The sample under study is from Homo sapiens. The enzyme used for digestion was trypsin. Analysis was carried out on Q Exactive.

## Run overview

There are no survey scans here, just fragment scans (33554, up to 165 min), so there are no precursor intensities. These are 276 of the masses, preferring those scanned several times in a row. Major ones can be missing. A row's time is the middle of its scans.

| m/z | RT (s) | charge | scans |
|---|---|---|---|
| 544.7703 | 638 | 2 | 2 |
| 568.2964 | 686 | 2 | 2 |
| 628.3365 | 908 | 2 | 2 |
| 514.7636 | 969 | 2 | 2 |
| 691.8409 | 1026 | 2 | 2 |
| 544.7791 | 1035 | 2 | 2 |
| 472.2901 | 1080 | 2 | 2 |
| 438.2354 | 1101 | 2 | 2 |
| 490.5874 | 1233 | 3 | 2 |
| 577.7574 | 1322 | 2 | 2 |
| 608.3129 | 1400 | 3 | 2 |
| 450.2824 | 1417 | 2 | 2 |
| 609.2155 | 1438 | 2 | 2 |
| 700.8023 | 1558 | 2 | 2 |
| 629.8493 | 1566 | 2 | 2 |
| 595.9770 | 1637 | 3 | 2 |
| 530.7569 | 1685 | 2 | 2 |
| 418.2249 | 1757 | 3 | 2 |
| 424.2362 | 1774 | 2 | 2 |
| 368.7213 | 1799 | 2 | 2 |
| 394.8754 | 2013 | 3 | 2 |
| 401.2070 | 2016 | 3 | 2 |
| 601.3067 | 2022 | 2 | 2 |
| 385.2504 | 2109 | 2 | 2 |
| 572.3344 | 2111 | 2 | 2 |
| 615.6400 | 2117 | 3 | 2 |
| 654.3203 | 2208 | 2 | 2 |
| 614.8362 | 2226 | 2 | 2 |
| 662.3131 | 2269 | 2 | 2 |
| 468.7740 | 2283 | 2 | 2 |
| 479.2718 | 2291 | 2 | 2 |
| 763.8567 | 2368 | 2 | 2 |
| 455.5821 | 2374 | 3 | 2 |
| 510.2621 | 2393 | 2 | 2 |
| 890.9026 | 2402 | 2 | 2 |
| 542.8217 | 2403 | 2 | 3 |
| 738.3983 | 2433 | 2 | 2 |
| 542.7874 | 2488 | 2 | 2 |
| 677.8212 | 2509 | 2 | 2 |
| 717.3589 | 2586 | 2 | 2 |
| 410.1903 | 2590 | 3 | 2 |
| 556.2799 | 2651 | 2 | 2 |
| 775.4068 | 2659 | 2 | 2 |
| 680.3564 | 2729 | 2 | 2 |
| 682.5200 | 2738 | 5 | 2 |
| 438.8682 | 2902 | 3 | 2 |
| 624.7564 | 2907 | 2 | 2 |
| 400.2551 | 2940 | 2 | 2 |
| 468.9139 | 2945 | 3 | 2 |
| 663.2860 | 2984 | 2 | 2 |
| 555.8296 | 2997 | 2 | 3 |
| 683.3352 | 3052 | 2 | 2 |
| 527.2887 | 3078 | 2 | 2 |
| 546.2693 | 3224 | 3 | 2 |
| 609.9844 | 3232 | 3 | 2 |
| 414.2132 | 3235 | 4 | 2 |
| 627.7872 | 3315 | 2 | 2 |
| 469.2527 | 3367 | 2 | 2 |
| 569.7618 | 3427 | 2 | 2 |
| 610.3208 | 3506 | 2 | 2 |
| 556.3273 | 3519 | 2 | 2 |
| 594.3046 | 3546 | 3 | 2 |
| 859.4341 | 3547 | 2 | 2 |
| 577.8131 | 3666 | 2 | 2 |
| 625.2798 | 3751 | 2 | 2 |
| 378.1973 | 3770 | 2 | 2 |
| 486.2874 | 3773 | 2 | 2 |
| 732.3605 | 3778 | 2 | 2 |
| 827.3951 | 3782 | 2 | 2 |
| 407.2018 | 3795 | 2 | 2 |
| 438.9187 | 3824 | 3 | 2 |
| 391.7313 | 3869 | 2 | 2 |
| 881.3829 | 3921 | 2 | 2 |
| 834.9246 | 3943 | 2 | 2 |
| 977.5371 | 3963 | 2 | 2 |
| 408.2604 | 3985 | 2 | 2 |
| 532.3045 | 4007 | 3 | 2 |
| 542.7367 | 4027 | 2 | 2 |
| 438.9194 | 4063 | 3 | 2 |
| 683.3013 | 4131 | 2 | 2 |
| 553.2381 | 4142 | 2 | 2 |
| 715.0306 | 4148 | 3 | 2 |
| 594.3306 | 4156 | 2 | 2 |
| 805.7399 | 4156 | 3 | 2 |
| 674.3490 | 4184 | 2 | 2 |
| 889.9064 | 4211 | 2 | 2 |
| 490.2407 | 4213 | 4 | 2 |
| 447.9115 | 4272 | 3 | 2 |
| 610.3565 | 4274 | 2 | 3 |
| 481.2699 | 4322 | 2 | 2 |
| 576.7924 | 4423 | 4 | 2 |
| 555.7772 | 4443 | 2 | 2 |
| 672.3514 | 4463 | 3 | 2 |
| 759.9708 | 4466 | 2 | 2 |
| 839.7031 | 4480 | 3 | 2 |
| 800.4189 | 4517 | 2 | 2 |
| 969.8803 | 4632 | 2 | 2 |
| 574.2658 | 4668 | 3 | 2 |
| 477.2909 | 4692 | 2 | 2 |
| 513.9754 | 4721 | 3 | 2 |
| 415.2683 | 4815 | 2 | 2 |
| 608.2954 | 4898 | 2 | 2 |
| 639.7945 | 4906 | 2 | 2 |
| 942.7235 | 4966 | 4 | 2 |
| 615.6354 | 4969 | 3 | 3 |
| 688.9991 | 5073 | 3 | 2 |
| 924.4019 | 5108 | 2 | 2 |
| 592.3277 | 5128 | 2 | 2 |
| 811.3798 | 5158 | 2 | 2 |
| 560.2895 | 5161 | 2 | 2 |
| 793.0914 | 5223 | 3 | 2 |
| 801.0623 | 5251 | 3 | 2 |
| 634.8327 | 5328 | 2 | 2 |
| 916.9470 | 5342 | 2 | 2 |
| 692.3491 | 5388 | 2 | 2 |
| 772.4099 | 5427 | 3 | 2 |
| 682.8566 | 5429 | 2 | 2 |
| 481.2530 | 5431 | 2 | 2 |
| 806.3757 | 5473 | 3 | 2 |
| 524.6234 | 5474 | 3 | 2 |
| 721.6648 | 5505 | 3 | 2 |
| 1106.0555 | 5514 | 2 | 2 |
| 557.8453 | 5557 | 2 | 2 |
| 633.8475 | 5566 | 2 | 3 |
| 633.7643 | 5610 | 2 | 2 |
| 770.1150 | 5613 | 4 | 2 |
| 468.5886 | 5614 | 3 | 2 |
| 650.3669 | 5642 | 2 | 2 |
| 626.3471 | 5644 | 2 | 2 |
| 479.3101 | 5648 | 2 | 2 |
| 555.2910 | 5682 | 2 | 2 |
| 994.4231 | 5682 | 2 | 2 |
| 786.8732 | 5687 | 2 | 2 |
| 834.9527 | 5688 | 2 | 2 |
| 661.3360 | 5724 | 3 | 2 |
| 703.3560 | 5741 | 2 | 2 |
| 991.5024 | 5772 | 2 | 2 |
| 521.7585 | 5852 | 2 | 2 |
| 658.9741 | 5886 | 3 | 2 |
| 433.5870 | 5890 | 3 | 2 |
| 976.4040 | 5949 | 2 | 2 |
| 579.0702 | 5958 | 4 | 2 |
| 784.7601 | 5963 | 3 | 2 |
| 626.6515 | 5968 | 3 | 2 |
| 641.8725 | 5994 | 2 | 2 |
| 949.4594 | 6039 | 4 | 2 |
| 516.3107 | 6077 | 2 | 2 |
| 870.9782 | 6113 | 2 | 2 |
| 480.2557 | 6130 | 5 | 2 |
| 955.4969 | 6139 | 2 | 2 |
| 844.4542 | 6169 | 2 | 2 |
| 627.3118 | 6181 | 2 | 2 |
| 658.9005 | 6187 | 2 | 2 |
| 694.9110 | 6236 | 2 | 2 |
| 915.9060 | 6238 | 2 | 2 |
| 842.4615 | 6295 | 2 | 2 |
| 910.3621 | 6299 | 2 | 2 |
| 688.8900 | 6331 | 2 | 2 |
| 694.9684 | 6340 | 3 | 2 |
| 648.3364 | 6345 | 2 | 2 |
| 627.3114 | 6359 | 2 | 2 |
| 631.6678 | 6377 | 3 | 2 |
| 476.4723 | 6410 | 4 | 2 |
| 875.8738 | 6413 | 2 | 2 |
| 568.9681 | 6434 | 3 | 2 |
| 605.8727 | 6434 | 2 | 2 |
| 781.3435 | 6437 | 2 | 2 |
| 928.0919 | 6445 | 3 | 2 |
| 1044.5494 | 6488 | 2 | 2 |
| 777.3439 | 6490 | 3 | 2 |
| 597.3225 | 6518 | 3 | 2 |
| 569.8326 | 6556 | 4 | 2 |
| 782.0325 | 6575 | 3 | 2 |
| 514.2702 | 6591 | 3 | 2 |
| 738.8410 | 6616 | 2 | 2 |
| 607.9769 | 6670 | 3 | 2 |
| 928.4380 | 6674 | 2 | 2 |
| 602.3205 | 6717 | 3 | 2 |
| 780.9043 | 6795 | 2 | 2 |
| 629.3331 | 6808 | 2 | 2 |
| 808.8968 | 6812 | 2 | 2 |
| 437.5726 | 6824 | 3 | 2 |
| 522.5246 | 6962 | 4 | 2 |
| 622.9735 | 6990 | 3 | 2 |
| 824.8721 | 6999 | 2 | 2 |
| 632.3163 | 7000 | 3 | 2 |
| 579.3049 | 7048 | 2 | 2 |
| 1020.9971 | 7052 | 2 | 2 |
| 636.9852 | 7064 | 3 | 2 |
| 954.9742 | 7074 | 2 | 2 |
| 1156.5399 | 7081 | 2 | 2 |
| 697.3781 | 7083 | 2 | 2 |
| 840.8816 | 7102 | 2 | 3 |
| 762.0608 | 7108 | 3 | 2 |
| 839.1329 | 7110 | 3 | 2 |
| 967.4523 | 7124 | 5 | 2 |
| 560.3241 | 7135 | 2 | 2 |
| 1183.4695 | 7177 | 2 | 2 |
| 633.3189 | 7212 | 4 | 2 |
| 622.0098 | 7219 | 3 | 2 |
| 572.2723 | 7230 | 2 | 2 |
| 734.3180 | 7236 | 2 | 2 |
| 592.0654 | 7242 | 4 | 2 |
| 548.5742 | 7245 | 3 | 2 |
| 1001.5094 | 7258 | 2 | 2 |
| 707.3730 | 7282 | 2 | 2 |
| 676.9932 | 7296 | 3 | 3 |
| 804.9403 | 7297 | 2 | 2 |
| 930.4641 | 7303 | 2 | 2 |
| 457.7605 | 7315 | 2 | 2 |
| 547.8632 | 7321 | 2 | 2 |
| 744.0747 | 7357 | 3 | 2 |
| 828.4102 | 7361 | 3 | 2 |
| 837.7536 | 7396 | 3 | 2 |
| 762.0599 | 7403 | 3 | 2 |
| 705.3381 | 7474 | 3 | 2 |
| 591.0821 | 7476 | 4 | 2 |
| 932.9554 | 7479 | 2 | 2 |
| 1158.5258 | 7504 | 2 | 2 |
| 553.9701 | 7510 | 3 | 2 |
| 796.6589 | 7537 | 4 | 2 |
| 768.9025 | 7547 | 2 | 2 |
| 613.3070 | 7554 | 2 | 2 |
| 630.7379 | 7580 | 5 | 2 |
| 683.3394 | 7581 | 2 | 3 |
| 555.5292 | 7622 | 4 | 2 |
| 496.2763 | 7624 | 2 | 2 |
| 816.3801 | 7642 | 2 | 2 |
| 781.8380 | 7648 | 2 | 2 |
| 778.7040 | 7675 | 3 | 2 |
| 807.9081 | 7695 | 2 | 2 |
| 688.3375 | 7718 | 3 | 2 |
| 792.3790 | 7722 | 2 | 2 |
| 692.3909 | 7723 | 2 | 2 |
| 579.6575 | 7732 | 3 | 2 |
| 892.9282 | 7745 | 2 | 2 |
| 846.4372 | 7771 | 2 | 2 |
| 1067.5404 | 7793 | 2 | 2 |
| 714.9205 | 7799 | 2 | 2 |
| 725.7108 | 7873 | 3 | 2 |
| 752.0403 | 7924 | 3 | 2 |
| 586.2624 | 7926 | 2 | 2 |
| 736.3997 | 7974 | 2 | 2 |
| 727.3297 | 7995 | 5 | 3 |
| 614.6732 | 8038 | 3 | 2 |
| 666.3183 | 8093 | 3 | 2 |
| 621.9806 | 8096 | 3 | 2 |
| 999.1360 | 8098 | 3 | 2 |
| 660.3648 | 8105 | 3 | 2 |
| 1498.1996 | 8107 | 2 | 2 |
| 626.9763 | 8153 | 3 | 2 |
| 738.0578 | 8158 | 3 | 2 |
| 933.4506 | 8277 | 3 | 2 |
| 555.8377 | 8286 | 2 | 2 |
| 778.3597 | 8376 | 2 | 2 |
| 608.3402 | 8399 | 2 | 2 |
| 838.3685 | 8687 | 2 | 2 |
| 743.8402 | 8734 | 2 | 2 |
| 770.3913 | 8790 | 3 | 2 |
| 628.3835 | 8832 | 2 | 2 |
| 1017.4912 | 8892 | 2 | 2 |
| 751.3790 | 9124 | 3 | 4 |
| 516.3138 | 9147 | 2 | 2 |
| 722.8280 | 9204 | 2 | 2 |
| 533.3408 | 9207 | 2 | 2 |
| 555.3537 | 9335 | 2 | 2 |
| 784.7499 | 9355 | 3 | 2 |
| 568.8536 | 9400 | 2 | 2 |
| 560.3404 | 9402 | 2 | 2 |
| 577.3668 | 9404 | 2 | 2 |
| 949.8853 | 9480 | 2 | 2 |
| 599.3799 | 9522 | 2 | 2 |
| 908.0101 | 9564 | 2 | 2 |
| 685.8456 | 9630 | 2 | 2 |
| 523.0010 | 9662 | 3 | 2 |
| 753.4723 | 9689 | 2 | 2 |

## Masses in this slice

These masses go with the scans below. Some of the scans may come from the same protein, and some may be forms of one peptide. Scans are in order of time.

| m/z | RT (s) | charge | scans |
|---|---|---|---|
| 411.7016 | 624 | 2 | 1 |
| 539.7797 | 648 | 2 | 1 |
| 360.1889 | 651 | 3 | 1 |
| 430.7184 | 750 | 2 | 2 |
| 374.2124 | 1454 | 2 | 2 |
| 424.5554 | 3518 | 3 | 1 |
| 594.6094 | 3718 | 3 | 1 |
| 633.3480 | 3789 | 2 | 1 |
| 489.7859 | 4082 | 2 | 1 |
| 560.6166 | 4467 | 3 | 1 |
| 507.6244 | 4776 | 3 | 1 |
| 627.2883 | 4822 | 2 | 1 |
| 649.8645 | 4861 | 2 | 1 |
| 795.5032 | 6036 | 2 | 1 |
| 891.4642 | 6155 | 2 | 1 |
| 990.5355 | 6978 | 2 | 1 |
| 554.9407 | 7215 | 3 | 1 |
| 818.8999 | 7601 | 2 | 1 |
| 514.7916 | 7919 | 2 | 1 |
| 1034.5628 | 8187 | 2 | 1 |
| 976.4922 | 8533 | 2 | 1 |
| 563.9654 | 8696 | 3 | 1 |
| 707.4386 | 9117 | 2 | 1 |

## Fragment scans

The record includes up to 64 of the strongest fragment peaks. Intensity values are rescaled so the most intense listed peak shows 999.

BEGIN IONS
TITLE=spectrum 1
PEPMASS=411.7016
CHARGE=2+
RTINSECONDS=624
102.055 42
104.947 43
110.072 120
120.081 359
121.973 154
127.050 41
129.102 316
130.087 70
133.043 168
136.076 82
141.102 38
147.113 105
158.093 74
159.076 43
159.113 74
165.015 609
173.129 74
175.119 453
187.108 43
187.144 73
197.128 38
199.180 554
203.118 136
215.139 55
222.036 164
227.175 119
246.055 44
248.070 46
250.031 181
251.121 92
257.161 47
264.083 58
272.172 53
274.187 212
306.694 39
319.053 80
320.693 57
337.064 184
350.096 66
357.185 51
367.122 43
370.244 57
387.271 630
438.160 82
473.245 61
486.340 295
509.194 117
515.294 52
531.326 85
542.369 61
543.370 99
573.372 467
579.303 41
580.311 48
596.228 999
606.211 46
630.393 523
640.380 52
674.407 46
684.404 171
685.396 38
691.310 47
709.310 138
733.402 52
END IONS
Ions assigned:
* 175.119 = y1 +R
* 596.228 = y5
* 709.310 = y6 +L
* 227.175 = b2 +LL
* 158.093 = y1-NH3
* 199.180 = a2
* 133.043 = imm(C(cam))
Call: LLM(ox)GGC(cam)R, 85%
Protein: Protein mab-21-like 2 (MAB21L2, Q9Y586)

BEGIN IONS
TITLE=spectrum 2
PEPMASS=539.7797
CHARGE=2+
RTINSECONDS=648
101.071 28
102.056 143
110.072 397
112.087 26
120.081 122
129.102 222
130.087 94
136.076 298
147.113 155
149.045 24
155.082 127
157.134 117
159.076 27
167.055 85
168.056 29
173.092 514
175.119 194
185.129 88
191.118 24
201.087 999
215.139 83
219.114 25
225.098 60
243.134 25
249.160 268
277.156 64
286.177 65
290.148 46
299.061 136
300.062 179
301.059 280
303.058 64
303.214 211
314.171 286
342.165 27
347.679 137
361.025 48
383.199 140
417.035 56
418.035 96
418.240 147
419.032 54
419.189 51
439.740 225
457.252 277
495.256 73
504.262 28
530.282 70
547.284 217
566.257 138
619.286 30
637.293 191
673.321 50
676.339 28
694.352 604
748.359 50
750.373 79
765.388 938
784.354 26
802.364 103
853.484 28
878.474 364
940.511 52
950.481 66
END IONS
Ions assigned:
* 147.113 = y1 +K
* 303.214 = y2 +R
* 418.240 = y3 +D
* 547.284 = y4 +E
* 694.352 = y5 +F
* 347.679 = y5 2+
* 765.388 = y6 +A
* 383.199 = y6 2+
* 878.474 = y7 +I
* 439.740 = y7 2+
* 504.262 = y8 2+ +E
* 201.087 = b2 +AE
* 314.171 = b3 +I
* 129.102 = y1-H2O
* 130.087 = y1-NH3
* 676.339 = y5-H2O
* 748.359 = y6-NH3
* 495.256 = y8-H2O 2+
* 173.092 = a2
* 286.177 = a3
* 157.134 = internal IA-CO
* 185.129 = internal IA
* 191.118 = internal AF-CO
* 215.139 = internal EI-CO
* 219.114 = internal AF
* 243.134 = internal EI
* 102.056 = imm(E)
* 112.087 = imm(R-NH3)
* 120.081 = imm(F)
Call: AEIAFEDRK, 99%
Protein: Filamin-C (FLNC, Q14315)

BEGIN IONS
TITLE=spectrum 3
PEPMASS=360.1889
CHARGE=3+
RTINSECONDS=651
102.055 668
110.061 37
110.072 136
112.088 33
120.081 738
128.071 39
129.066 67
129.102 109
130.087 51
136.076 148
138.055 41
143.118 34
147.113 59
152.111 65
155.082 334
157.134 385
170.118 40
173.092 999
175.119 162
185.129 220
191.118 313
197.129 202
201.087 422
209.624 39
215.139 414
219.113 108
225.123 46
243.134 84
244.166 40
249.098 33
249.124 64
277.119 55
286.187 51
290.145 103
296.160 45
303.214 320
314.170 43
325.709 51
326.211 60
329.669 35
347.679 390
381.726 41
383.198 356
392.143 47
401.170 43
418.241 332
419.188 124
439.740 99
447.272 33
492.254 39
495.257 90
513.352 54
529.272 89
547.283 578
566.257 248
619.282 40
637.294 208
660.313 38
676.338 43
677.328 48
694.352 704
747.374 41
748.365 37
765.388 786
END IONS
Same neutral mass as scan 2, in a different charge state and at about the same time. Shared peaks include that scan's y2, y3, y4, y5, y5 2+, y6, y6 2+ and y7 2+.
Ions assigned:
* 147.113 = y1 +K
* 303.214 = y2 +R
* 152.111 = y2 2+
* 418.241 = y3 +D
* 209.624 = y3 2+
* 547.283 = y4 +E
* 694.352 = y5 +F
* 347.679 = y5 2+
* 765.388 = y6 +A
* 383.198 = y6 2+
* 439.740 = y7 2+ +I
* 201.087 = b2 +AE
* 314.170 = b3 +I
* 129.102 = y1-H2O
* 130.087 = y1-NH3
* 286.187 = y2-NH3
* 529.272 = y4-H2O
* 676.338 = y5-H2O
* 677.328 = y5-NH3
* 747.374 = y6-H2O
* 748.365 = y6-NH3
* 495.257 = y8-H2O 2+
* 296.160 = b3-H2O
* 173.092 = a2
* 157.134 = internal IA-CO
* 185.129 = internal IA
* 191.118 = internal AF-CO
* 215.139 = internal EI-CO
* 219.113 = internal AF
* 225.123 = internal EI-H2O
* 243.134 = internal EI
* 249.124 = internal FE-CO
* 277.119 = internal FE
* 392.143 = internal FED
* 102.055 = imm(E)
* 112.088 = imm(R-NH3)
* 120.081 = imm(F)
Call: AEIAFEDRK, 99%
Protein: Filamin-C (FLNC, Q14315)

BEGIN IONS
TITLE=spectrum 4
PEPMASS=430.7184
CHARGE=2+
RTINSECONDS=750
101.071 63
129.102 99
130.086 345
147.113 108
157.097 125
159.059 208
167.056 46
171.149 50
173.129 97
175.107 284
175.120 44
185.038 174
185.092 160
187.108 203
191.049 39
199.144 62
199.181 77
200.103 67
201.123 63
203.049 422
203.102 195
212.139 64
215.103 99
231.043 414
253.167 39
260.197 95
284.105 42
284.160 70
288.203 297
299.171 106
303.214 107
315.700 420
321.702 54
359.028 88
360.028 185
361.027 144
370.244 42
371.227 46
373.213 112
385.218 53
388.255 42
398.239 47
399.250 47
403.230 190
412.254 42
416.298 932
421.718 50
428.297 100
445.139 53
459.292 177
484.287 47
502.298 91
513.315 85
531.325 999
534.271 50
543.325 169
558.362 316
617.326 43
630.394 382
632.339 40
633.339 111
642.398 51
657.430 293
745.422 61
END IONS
Ions assigned:
* 147.113 = y1 +K
* 303.214 = y2 +R
* 416.298 = y3 +I
* 531.325 = y4 +D
* 630.394 = y5 +V
* 315.700 = y5 2+
* 231.043 = b2 +C(pyrocam)S
* 445.139 = b4 +VD
* 129.102 = y1-H2O
* 130.086 = y1-NH3
* 513.315 = y4-H2O
* 203.049 = a2
* 421.718 = precursor-H2O 2+
* 187.108 = internal SV
* 215.103 = internal VD
* 385.218 = internal DIR
* 484.287 = internal VDIR
Call: C(pyrocam)SVDIRK, 75%
Protein: Transcription termination factor 2, mitochondrial (MTERF2, Q49AM1), if the peptide is right

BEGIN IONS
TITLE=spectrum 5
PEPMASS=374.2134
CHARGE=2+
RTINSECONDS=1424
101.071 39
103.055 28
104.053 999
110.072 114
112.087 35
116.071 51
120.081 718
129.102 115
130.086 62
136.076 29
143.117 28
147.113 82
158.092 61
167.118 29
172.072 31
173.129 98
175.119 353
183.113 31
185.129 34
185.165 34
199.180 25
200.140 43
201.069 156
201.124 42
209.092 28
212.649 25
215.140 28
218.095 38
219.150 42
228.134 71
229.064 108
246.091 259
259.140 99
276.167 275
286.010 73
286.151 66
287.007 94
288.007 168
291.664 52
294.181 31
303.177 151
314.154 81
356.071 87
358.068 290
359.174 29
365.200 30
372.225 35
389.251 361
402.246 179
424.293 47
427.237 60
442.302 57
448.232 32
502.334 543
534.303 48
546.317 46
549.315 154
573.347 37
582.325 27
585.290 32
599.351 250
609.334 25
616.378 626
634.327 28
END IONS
Ions assigned:
* 147.113 = y1 +K
* 389.251 = y3 +KN
* 616.378 = y6 +AVG
* 359.174 = b4
* 129.102 = y1-H2O
* 130.086 = y1-NH3
* 372.225 = y3-NH3
* 599.351 = y6-NH3
* 228.134 = internal AVG
* 104.053 = imm(M)
Call: MAVGKNK, 65%
Protein: Small ribosomal subunit protein eS1 (RPS3A, P61247), if the peptide is right
Likely also present: KVITMFVQR [z=3] - y1 175.119, y2 303.177, y3 402.246, b4 442.302, y4 549.315, b5 573.347

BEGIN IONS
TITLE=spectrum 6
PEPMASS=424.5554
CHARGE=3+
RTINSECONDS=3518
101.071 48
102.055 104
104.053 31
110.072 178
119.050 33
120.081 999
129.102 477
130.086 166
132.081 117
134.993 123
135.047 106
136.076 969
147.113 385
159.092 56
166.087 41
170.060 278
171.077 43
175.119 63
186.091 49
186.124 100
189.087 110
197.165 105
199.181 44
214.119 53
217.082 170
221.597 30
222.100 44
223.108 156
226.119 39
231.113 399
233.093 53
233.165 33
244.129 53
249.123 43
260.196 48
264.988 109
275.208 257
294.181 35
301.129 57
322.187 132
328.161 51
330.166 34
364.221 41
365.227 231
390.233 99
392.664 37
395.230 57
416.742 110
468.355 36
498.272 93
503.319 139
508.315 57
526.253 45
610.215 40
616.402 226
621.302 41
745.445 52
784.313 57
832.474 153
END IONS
Ions assigned:
* 147.113 = y1 +K
* 275.208 = y2 +K
* 390.233 = y3 +D
* 503.319 = y4 +L
* 616.402 = y5 +I
* 745.445 = y6 +E
* 832.474 = y7 +S
* 416.742 = y7 2+
* 498.272 = y8 2+ +Y
* 129.102 = y1-H2O
* 130.086 = y1-NH3
* 364.221 = y6-H2O 2+
* 102.055 = a1
* 249.123 = a2
* 189.087 = internal SE-CO
* 217.082 = internal SE
* 244.129 = internal DK
* 330.166 = internal SEI
* 120.081 = imm(F)
* 136.076 = imm(Y)
Call: EFYSEILDKK, 99%
Protein: Large ribosomal subunit protein bL28m (MRPL28, Q13084)

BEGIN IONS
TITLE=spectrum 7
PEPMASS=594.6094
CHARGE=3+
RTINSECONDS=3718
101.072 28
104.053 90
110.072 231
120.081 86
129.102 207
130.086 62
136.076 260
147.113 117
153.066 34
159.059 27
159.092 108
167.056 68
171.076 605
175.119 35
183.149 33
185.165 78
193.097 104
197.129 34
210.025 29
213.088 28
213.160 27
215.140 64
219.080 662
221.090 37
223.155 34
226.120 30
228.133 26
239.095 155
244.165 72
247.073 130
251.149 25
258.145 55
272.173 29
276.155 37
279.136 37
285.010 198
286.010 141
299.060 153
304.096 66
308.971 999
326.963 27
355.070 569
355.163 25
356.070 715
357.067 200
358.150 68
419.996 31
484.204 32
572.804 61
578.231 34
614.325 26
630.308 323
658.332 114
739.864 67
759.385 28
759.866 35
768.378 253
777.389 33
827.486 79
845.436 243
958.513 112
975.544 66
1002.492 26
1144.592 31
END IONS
Ions assigned:
* 147.113 = y1 +K
* 276.155 = y2 +E
* 630.308 = y5 +PQE
* 845.436 = y7 +SK
* 958.513 = y8 +I
* 1144.592 = y9 +W
* 572.804 = y9 2+
* 658.332 = y11 2+ +GN
* 739.864 = y12 2+ +Y
* 768.378 = y13 2+ +G
* 247.073 = b2 +DM
* 304.096 = b3 +G
* 129.102 = y1-H2O
* 130.086 = y1-NH3
* 258.145 = y2-H2O
* 759.385 = y13-H2O 2+
* 759.866 = y13-NH3 2+
* 219.080 = a2
* 355.163 = internal PQE
* 358.150 = internal GNW
* 484.204 = internal PQEE
* 101.072 = imm(Q)
* 104.053 = imm(M)
* 136.076 = imm(Y)
* 159.092 = imm(W)
Call: DMGYGNWISKPQEEK, 99%
Protein: Double-stranded RNA-specific adenosine deaminase (ADAR, P55265)

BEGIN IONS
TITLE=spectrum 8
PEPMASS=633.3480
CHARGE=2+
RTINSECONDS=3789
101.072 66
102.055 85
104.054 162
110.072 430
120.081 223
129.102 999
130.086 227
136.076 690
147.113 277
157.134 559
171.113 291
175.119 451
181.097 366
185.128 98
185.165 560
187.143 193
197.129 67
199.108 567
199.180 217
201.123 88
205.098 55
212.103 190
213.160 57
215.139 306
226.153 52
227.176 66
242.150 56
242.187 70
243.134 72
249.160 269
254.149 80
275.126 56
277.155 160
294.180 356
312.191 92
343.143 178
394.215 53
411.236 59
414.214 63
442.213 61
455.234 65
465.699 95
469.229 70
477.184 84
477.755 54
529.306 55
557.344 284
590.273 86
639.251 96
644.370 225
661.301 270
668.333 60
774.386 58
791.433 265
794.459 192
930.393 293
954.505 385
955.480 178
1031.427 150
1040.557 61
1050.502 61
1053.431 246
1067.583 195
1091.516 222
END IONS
Ions assigned:
* 147.113 = y1 +K
* 557.344 = y5
* 644.370 = y6 +S
* 791.433 = y7 +F
* 954.505 = y8 +Y
* 477.755 = y8 2+
* 1067.583 = y9 +I
* 199.108 = b2 +PT
* 312.191 = b3 +I
* 129.102 = y1-H2O
* 130.086 = y1-NH3
* 181.097 = b2-H2O
* 294.180 = b3-H2O
* 171.113 = a2
* 411.236 = internal PANK
* 120.081 = imm(F)
* 136.076 = imm(Y)
Call: PTIYFSPANKK, 99%
Protein: Protein disulfide-isomerase A3 (PDIA3, P30101)

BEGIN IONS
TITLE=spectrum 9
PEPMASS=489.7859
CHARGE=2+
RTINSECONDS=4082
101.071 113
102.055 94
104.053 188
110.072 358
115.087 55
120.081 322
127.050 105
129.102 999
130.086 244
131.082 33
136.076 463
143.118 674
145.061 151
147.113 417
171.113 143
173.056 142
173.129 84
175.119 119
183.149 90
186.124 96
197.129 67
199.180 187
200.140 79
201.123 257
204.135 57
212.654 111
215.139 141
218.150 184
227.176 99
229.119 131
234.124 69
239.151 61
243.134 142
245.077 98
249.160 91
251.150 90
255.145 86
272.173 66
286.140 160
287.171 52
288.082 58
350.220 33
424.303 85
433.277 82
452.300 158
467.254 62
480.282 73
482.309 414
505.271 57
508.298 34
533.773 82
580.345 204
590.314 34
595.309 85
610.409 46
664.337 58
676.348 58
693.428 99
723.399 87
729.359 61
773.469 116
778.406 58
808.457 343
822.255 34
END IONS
Ions assigned:
* 147.113 = y1 +K
* 433.277 = y4 +TGK
* 580.345 = y5 +F
* 693.428 = y6 +I
* 808.457 = y7 +D
* 171.113 = b2 +GI
* 286.140 = b3 +D
* 129.102 = y1-H2O
* 130.086 = y1-NH3
* 143.118 = a2
* 287.171 = internal TGK
* 120.081 = imm(F)
Call: GIDIFTGKK, 99%
Protein: Eukaryotic translation initiation factor 5A-1 (EIF5A, P63241) (or a close relative)

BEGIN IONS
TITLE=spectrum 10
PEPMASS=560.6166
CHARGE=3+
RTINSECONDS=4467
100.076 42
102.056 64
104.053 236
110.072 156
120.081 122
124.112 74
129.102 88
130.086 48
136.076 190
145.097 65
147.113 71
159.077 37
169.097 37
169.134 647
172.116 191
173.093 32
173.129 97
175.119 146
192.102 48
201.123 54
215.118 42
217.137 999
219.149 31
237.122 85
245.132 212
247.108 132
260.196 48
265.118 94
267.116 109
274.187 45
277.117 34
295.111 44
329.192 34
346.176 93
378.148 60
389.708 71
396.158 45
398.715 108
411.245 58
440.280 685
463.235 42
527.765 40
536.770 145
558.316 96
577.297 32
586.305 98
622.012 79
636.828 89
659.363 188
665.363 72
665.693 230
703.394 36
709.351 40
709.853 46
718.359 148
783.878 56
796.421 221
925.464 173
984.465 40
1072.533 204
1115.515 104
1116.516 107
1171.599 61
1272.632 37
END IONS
Ions assigned:
* 175.119 = y1 +R
* 274.187 = y2 +V
* 411.245 = y3 +H
* 558.316 = y4 +F
* 659.363 = y5 +T
* 796.421 = y6 +H
* 398.715 = y6 2+
* 925.464 = y7 +E
* 463.235 = y7 2+
* 1072.533 = y8 +F
* 536.770 = y8 2+
* 1171.599 = y9 +V
* 586.305 = y9 2+
* 636.828 = y10 2+ +T
* 718.359 = y11 2+ +Y
* 783.878 = y12 2+ +M
* 245.132 = b2 +IM
* 389.708 = y6-H2O 2+
* 527.765 = y8-H2O 2+
* 577.297 = y9-H2O 2+
* 709.351 = y11-H2O 2+
* 709.853 = y11-NH3 2+
* 217.137 = a2
* 173.129 = internal TV-CO
* 201.123 = internal TV
* 237.122 = internal YT-CO
* 247.108 = internal YT-H2O
* 265.118 = internal YT
* 267.116 = internal MY-CO
* 277.117 = internal FE
* 295.111 = internal MY
* 378.148 = internal MYT-H2O
* 396.158 = internal MYT
* 102.056 = imm(E)
* 104.053 = imm(M)
* 110.072 = imm(H)
* 120.081 = imm(F)
* 136.076 = imm(Y)
Call: IMYTVFEHTFHVR, 99%
Protein: Glycine--tRNA ligase (GARS1, P41250)

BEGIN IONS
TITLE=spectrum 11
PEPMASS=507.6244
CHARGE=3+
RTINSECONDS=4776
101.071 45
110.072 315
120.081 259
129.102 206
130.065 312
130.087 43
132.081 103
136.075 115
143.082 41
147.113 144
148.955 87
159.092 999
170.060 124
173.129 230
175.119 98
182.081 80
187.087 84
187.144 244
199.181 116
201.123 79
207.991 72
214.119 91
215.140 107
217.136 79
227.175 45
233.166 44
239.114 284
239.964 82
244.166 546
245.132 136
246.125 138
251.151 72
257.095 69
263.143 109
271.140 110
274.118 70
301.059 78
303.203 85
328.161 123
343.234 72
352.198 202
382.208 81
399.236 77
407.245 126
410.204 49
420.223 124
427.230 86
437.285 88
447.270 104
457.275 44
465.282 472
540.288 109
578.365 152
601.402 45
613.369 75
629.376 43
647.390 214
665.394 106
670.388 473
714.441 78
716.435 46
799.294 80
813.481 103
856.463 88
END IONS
Ions assigned:
* 147.113 = y1 +K
* 244.166 = y2 +P
* 343.234 = y3 +V
* 457.275 = y4 +N
* 613.369 = y6 +GV
* 670.388 = y7 +G
* 856.463 = y8 +W
* 239.114 = b2 +HT
* 352.198 = b3 +I
* 465.282 = b4 +I
* 578.365 = b5 +I
* 665.394 = b6 +S
* 129.102 = y1-H2O
* 130.087 = y1-NH3
* 420.223 = y8-NH3 2+
* 447.270 = b4-H2O
* 647.390 = b6-H2O
* 437.285 = a4
* 173.129 = internal IS-CO
* 187.144 = internal TI-CO
* 199.181 = internal II-CO
* 201.123 = internal IS
* 214.119 = internal VN
* 215.140 = internal TI
* 227.175 = internal II
* 246.125 = internal SW-CO
* 271.140 = internal GVN
* 274.118 = internal SW
* 328.161 = internal GGVN
* 110.072 = imm(H)
* 159.092 = imm(W)
Call: HTIIISWGGVNVPK, 99%
Protein: Filamin-C (FLNC, Q14315)

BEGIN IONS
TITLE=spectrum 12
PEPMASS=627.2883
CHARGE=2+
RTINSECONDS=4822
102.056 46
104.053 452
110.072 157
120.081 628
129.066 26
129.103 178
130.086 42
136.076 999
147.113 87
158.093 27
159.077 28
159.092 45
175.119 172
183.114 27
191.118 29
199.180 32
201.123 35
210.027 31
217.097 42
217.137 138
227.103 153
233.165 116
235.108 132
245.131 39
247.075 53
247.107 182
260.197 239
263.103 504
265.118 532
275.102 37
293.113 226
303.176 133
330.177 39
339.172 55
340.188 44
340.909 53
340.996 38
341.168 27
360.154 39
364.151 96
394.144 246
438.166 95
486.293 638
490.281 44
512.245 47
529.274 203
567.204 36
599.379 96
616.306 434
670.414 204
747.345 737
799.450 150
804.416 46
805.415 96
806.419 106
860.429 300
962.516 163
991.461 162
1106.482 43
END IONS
Ions assigned:
* 175.119 = y1 +R
* 303.176 = y3 +GA
* 529.274 = y5 +PE
* 616.306 = y6 +S
* 747.345 = y7 +M
* 860.429 = y8 +L
* 991.461 = y9 +M
* 263.103 = b2 +FD
* 394.144 = b3 +M
* 158.093 = y1-NH3
* 512.245 = y5-NH3
* 235.108 = a2
* 129.066 = internal GA
* 217.137 = internal ML-CO
* 227.103 = internal PE
* 245.131 = internal ML
* 247.075 = internal DM
* 102.056 = imm(E)
* 104.053 = imm(M)
* 120.081 = imm(F)
Call: FDMLMSPEGAR, 99%
Protein: Leucine-rich repeat-containing protein 20 (LRRC20, Q8TCA0)
Likely also present: EYYEALPELK [z=2] - y1 147.113, y2 260.197, b2 293.113, y4 486.293, y5 599.379, y6 670.414, y7 799.450, y8 962.516

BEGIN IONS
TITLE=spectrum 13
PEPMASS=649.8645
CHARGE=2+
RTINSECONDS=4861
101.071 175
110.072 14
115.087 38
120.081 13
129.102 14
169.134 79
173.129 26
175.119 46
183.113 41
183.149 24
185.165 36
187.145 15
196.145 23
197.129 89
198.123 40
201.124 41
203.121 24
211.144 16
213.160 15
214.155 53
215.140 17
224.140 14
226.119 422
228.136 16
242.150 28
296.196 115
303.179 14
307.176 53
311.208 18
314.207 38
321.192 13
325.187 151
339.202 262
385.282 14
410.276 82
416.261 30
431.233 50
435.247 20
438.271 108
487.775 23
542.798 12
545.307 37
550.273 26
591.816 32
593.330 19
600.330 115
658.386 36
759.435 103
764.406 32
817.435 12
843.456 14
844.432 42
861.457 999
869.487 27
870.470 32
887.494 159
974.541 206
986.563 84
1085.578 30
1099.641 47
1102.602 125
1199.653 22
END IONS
Ions assigned:
* 175.119 = y1 +R
* 550.273 = y4 +NFN
* 764.406 = y6 +IT
* 861.457 = y7 +P
* 431.233 = y7 2+
* 974.541 = y8 +L
* 487.775 = y8 2+
* 1102.602 = y9 +Q
* 1199.653 = y10 +P
* 600.330 = y10 2+
* 197.129 = b2 +VP
* 325.187 = b3 +Q
* 438.271 = b4 +L
* 844.432 = y7-NH3
* 1085.578 = y9-NH3
* 542.798 = y9-H2O 2+
* 591.816 = y10-NH3 2+
* 307.176 = b3-H2O
* 169.134 = a2
* 410.276 = a4
* 183.149 = internal LP-CO
* 187.145 = internal IT-CO
* 198.123 = internal PQ-CO
* 211.144 = internal LP
* 214.155 = internal QL-CO
* 215.140 = internal IT
* 226.119 = internal PQ
* 242.150 = internal QL
* 339.202 = internal PQL
* 101.071 = imm(Q)
* 120.081 = imm(F)
Call: VPQLPITNFNR, 99%
Protein: Filamin-C (FLNC, Q14315)

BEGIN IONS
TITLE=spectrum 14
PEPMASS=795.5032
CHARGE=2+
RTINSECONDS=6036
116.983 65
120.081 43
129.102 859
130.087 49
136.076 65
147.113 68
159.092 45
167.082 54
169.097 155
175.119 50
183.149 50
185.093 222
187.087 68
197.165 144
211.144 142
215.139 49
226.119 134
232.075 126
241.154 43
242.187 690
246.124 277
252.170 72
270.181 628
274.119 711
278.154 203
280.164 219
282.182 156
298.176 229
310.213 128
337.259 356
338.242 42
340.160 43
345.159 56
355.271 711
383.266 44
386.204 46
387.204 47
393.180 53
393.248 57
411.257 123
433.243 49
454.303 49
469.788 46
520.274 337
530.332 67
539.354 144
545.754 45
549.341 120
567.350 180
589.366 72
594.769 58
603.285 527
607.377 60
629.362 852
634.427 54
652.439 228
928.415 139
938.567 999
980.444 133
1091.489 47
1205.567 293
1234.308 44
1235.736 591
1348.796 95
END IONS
Ions assigned:
* 147.113 = y1 +K
* 433.243 = y4 +SAQ
* 629.362 = y6 +PV
* 938.567 = y9 +PLV
* 469.788 = y9 2+
* 1235.736 = y12 +PSI
* 242.187 = b2 +LK
* 355.271 = b3 +L
* 539.354 = b5 +PS
* 652.439 = b6 +I
* 129.102 = y1-H2O
* 130.087 = y1-NH3
* 337.259 = b3-H2O
* 338.242 = b3-NH3
* 634.427 = b6-H2O
* 280.164 = internal LPS-H2O
* 298.176 = internal LPS
* 310.213 = internal PLV
* 386.204 = internal VSAQ
* 411.257 = internal LPSI
* 607.377 = internal PSIPLV
Call: LKLPSIPLVPVSAQK, 99%
Protein: Mitochondrial import receptor subunit TOM34 (TOMM34, Q15785)

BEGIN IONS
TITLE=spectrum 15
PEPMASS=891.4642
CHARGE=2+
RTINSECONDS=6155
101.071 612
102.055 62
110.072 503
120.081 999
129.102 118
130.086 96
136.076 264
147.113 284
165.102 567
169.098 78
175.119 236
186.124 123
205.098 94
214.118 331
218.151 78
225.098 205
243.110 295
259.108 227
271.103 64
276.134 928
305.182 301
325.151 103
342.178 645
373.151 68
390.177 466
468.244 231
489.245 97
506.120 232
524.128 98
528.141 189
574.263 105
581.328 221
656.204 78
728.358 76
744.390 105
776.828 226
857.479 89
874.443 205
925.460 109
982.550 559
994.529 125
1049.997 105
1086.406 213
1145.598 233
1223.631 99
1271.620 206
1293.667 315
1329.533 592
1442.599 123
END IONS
Ions assigned:
* 147.113 = y1 +K
* 218.151 = y2 +A
* 305.182 = y3 +S
* 468.244 = y4 +Y
* 581.328 = y5 +L
* 744.390 = y6 +Y
* 857.479 = y7 +L
* 994.529 = y8 +H
* 1293.667 = y11 +ADL
* 276.134 = b2 +FQ
* 390.177 = b3 +N
* 489.245 = b4 +V
* 925.460 = b8
* 129.102 = y1-H2O
* 130.086 = y1-NH3
* 259.108 = b2-NH3
* 373.151 = b3-NH3
* 186.124 = internal NV-CO
* 214.118 = internal NV
* 243.110 = internal QN
* 342.178 = internal QNV
* 101.071 = imm(Q)
* 110.072 = imm(H)
* 120.081 = imm(F)
* 136.076 = imm(Y)
Call: FQNVADLHLYLYSAK, 99%
Protein: Glycine--tRNA ligase (GARS1, P41250)

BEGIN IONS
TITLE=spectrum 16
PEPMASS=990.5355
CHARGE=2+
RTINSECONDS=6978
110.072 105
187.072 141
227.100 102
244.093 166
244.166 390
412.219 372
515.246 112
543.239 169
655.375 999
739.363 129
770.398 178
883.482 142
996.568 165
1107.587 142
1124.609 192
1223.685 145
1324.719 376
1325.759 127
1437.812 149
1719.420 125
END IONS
Ions assigned:
* 244.166 = y2 +PK
* 655.375 = y6
* 770.398 = y7 +D
* 883.482 = y8 +L
* 996.568 = y9 +I
* 1124.609 = y10 +Q
* 1223.685 = y11 +V
* 1437.812 = y13 +LT
* 187.072 = b2 +DA
* 244.093 = b3 +G
* 543.239 = b6 +EGL
* 1107.587 = y10-NH3
* 739.363 = b8-H2O
* 515.246 = a6
* 227.100 = internal PE
* 412.219 = internal PEGK
Call: DAGEGLLTVQILDPEGKPK, 99%
Protein: Filamin-C (FLNC, Q14315)

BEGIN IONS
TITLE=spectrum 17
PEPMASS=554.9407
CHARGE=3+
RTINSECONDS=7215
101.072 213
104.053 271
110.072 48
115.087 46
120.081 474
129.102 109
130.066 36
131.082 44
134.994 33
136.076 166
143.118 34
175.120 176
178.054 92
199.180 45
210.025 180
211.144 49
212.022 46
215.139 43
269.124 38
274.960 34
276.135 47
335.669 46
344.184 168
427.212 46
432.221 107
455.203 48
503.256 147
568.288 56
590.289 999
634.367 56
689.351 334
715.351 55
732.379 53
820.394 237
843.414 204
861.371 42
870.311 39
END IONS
Ions assigned:
* 175.120 = y1 +R
* 432.221 = y3 +QE
* 503.256 = y4 +A
* 590.289 = y5 +S
* 689.351 = y6 +V
* 820.394 = y7 +M
* 211.144 = b2 +IP
* 568.288 = b5 +GNW
* 715.351 = b6 +F
* 843.414 = b7 +Q
* 269.124 = internal PGN
* 276.135 = internal FQ
* 455.203 = internal PGNW
* 101.072 = imm(Q)
* 104.053 = imm(M)
* 120.081 = imm(F)
Call: IPGNWFQMVSAQER, 99%
Protein: Filamin-C (FLNC, Q14315)

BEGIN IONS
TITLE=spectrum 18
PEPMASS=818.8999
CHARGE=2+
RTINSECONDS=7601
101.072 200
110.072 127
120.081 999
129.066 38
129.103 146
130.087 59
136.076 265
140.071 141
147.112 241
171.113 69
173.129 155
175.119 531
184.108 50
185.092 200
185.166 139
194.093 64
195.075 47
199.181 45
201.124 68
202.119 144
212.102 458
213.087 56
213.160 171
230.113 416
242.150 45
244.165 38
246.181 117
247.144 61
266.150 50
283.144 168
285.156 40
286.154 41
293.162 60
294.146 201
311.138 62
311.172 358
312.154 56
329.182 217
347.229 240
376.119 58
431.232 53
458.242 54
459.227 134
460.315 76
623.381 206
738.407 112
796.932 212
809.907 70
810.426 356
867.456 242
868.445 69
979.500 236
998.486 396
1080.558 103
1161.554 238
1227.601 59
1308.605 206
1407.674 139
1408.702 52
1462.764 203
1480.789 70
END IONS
Ions assigned:
* 147.112 = y1 +K
* 246.181 = y2 +V
* 347.229 = y3 +T
* 460.315 = y4 +L
* 623.381 = y5 +Y
* 738.407 = y6 +D
* 867.456 = y7 +E
* 998.486 = y8 +M
* 1161.554 = y9 +Y
* 1308.605 = y10 +F
* 1407.674 = y11 +V
* 230.113 = b2 +QT
* 329.182 = b3 +V
* 129.103 = y1-H2O
* 130.087 = y1-NH3
* 212.102 = b2-H2O
* 213.087 = b2-NH3
* 311.172 = b3-H2O
* 312.154 = b3-NH3
* 458.242 = b4-H2O
* 459.227 = b4-NH3
* 101.072 = a1
* 202.119 = a2
* 809.907 = precursor-H2O 2+
* 173.129 = internal TV-CO
* 201.124 = internal TV
* 247.144 = internal VF
* 283.144 = internal FY-CO
* 311.138 = internal FY
* 376.119 = internal MED
* 120.081 = imm(F)
* 136.076 = imm(Y)
Call: QTVFYMEDYLTVK, 99%
Protein: Protein arginine N-methyltransferase 1 (PRMT1, Q99873)

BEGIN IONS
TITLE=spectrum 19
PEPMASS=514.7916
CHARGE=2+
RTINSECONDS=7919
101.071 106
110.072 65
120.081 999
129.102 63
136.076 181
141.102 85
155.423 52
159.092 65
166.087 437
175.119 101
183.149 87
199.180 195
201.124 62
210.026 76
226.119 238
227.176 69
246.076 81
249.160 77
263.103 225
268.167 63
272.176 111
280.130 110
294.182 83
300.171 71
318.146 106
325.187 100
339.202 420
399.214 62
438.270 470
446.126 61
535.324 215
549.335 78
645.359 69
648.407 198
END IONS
Compared with scan 13, the neutral mass is about 270.15 Da lighter. The peaks in common include that scan's b3 and b4. Moved by the same mass: that scan's y4 to 280.130 (y2 here).
Ions assigned:
* 166.087 = y1 +F
* 280.130 = y2 +N
* 325.187 = b3 +VPQ
* 438.270 = b4 +L
* 535.324 = b5 +P
* 648.407 = b6 +I
* 263.103 = y2-NH3
* 226.119 = internal PQ
* 339.202 = internal PQL
* 101.071 = imm(Q)
* 120.081 = imm(F)
Call: VPQLPITNF, 99%
Protein: Filamin-C (FLNC, Q14315)

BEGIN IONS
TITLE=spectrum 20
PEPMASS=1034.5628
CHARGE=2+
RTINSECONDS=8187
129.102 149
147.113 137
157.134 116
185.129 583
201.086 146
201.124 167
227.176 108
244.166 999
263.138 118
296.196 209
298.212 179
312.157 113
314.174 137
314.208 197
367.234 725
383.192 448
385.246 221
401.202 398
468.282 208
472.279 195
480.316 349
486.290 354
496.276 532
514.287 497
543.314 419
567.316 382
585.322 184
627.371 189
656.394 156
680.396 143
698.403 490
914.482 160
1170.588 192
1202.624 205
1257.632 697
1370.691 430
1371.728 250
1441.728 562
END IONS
Ions assigned:
* 147.113 = y1 +K
* 244.166 = y2 +P
* 472.279 = y4 +DL
* 543.314 = y5 +A
* 656.394 = y6 +L
* 914.482 = y8 +EE
* 1170.588 = y10 +QQ
* 1257.632 = y11 +S
* 1441.728 = y13 +AL
* 185.129 = b2 +LA
* 314.174 = b3 +E
* 401.202 = b4 +S
* 514.287 = b5 +L
* 627.371 = b6 +L
* 698.403 = b7 +A
* 129.102 = y1-H2O
* 383.192 = b4-H2O
* 496.276 = b5-H2O
* 680.396 = b7-H2O
* 157.134 = a2
* 486.290 = a5
* 201.086 = internal AE
* 201.124 = internal SL
* 227.176 = internal LL
* 296.196 = internal SLL-H2O
* 298.212 = internal LLA
* 314.208 = internal SLL
* 385.246 = internal SLLA
Call: LAESLLALSQQEELADLPK, 99%
Protein: U3 small nucleolar RNA-associated protein 14 homolog A (UTP14A, Q9BVJ6)

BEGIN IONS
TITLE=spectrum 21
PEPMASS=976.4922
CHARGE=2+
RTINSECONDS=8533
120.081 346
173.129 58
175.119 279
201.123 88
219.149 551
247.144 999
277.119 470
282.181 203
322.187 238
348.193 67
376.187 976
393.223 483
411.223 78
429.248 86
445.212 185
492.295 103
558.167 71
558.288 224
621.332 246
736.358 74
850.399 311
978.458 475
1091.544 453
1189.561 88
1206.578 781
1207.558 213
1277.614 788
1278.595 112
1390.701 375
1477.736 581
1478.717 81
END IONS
Ions assigned:
* 175.119 = y1 +R
* 322.187 = y2 +F
* 393.223 = y3 +A
* 492.295 = y4 +V
* 621.332 = y5 +E
* 736.358 = y6 +D
* 850.399 = y7 +N
* 978.458 = y8 +Q
* 1091.544 = y9 +L
* 1206.578 = y10 +D
* 1277.614 = y11 +A
* 1390.701 = y12 +L
* 1477.736 = y13 +S
* 247.144 = b2 +VF
* 376.187 = b3 +E
* 1189.561 = y10-NH3
* 219.149 = a2
* 348.193 = a3
* 173.129 = internal SL-CO
* 201.123 = internal SL
* 277.119 = internal FE
* 120.081 = imm(F)
Call: VFEVSLADLQNDEVAFR, 99%
Protein: Small ribosomal subunit protein eS1 (RPS3A, P61247)

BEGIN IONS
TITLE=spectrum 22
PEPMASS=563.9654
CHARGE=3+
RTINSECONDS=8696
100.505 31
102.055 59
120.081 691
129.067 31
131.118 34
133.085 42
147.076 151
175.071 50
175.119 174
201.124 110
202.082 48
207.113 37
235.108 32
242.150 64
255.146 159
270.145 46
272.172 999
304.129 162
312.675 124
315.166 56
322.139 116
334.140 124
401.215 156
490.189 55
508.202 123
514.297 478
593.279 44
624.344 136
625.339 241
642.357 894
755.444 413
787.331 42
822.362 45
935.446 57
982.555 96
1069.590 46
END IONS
Ions assigned:
* 175.119 = y1 +R
* 272.172 = y2 +P
* 401.215 = y3 +E
* 514.297 = y4 +I
* 642.357 = y5 +Q
* 755.444 = y6 +L
* 1069.590 = y9 +SNL
* 175.071 = b2 +SS
* 322.139 = b3 +F
* 508.202 = b5 +AD
* 822.362 = b8 +ISN
* 935.446 = b9 +L
* 255.146 = y2-NH3
* 624.344 = y5-H2O
* 312.675 = y5-H2O 2+
* 304.129 = b3-H2O
* 490.189 = b5-H2O
* 147.076 = a2
* 201.124 = internal IS
* 202.082 = internal SN
* 207.113 = internal SF-CO
* 235.108 = internal SF
* 242.150 = internal LQ
* 315.166 = internal ISN
* 334.140 = internal FAD
* 102.055 = imm(E)
* 120.081 = imm(F)
Call: SSFADISNLLQIEPR, 99%
Protein: Mitochondrial import receptor subunit TOM34 (TOMM34, Q15785)

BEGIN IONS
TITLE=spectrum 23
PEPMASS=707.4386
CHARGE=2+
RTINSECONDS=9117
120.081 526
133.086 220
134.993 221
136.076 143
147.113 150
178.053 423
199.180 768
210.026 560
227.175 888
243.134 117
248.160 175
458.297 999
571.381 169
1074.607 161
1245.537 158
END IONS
Ions assigned:
* 147.113 = y1 +K
* 248.160 = y2 +T
* 458.297 = y4 +PI
* 571.381 = y5 +I
* 227.175 = b2 +IL
* 199.180 = a2
* 243.134 = internal IE
* 120.081 = imm(F)
Call: ILIFNIEIPITK, 99%
Protein: HBS1-like protein (HBS1L, Q9Y450)

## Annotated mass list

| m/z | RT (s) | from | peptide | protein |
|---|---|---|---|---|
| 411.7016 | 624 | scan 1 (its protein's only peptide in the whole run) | LLM(ox)GGC(cam)R | MAB21L2 (rests on one peptide) |
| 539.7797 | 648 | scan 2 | AEIAFEDRK | FLNC |
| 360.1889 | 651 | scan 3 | AEIAFEDRK | FLNC |
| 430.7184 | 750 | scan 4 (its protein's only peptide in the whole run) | C(pyrocam)SVDIRK (uncertain) | MTERF2, if the peptide is right (rests on one peptide) |
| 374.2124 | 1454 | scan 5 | MAVGKNK (uncertain) | RPS3A, if the peptide is right |
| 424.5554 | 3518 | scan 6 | EFYSEILDKK | MRPL28 |
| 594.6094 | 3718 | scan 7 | DMGYGNWISKPQEEK | ADAR |
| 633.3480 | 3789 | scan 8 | PTIYFSPANKK | PDIA3 |
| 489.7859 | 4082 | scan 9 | GIDIFTGKK | EIF5A (or a close relative) |
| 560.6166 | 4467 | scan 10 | IMYTVFEHTFHVR | GARS1 |
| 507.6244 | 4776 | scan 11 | HTIIISWGGVNVPK | FLNC |
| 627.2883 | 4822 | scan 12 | FDMLMSPEGAR | LRRC20 |
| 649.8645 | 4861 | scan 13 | VPQLPITNFNR | FLNC |
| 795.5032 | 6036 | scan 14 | LKLPSIPLVPVSAQK | TOMM34 |
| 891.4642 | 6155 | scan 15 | FQNVADLHLYLYSAK | GARS1 |
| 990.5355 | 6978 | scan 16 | DAGEGLLTVQILDPEGKPK | FLNC |
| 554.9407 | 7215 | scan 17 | IPGNWFQMVSAQER | FLNC |
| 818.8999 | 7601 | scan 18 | QTVFYMEDYLTVK | PRMT1 |
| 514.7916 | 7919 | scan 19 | VPQLPITNF | FLNC |
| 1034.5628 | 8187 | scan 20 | LAESLLALSQQEELADLPK | UTP14A |
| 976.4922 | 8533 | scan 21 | VFEVSLADLQNDEVAFR | RPS3A |
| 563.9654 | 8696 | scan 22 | SSFADISNLLQIEPR | TOMM34 |
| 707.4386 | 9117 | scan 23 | ILIFNIEIPITK | HBS1L |

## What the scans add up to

- Scans 2, 3, 11, 13, 16, 17 and 19: 6 peptides of Filamin-C (FLNC, Q14315). These scans cover residues 173-183, 738-751, 1568-1586, 2160-2173 and 2357-2365 of its 2725 residues.
- Scans 10 and 15: 2 peptides of Glycine--tRNA ligase (GARS1, P41250). These scans cover residues 365-379 and 584-596 of its 739 residues.
- Scans 14 and 22: 2 peptides of Mitochondrial import receptor subunit TOM34 (TOMM34, Q15785). These scans cover residues 142-156 and 279-293 of its 309 residues.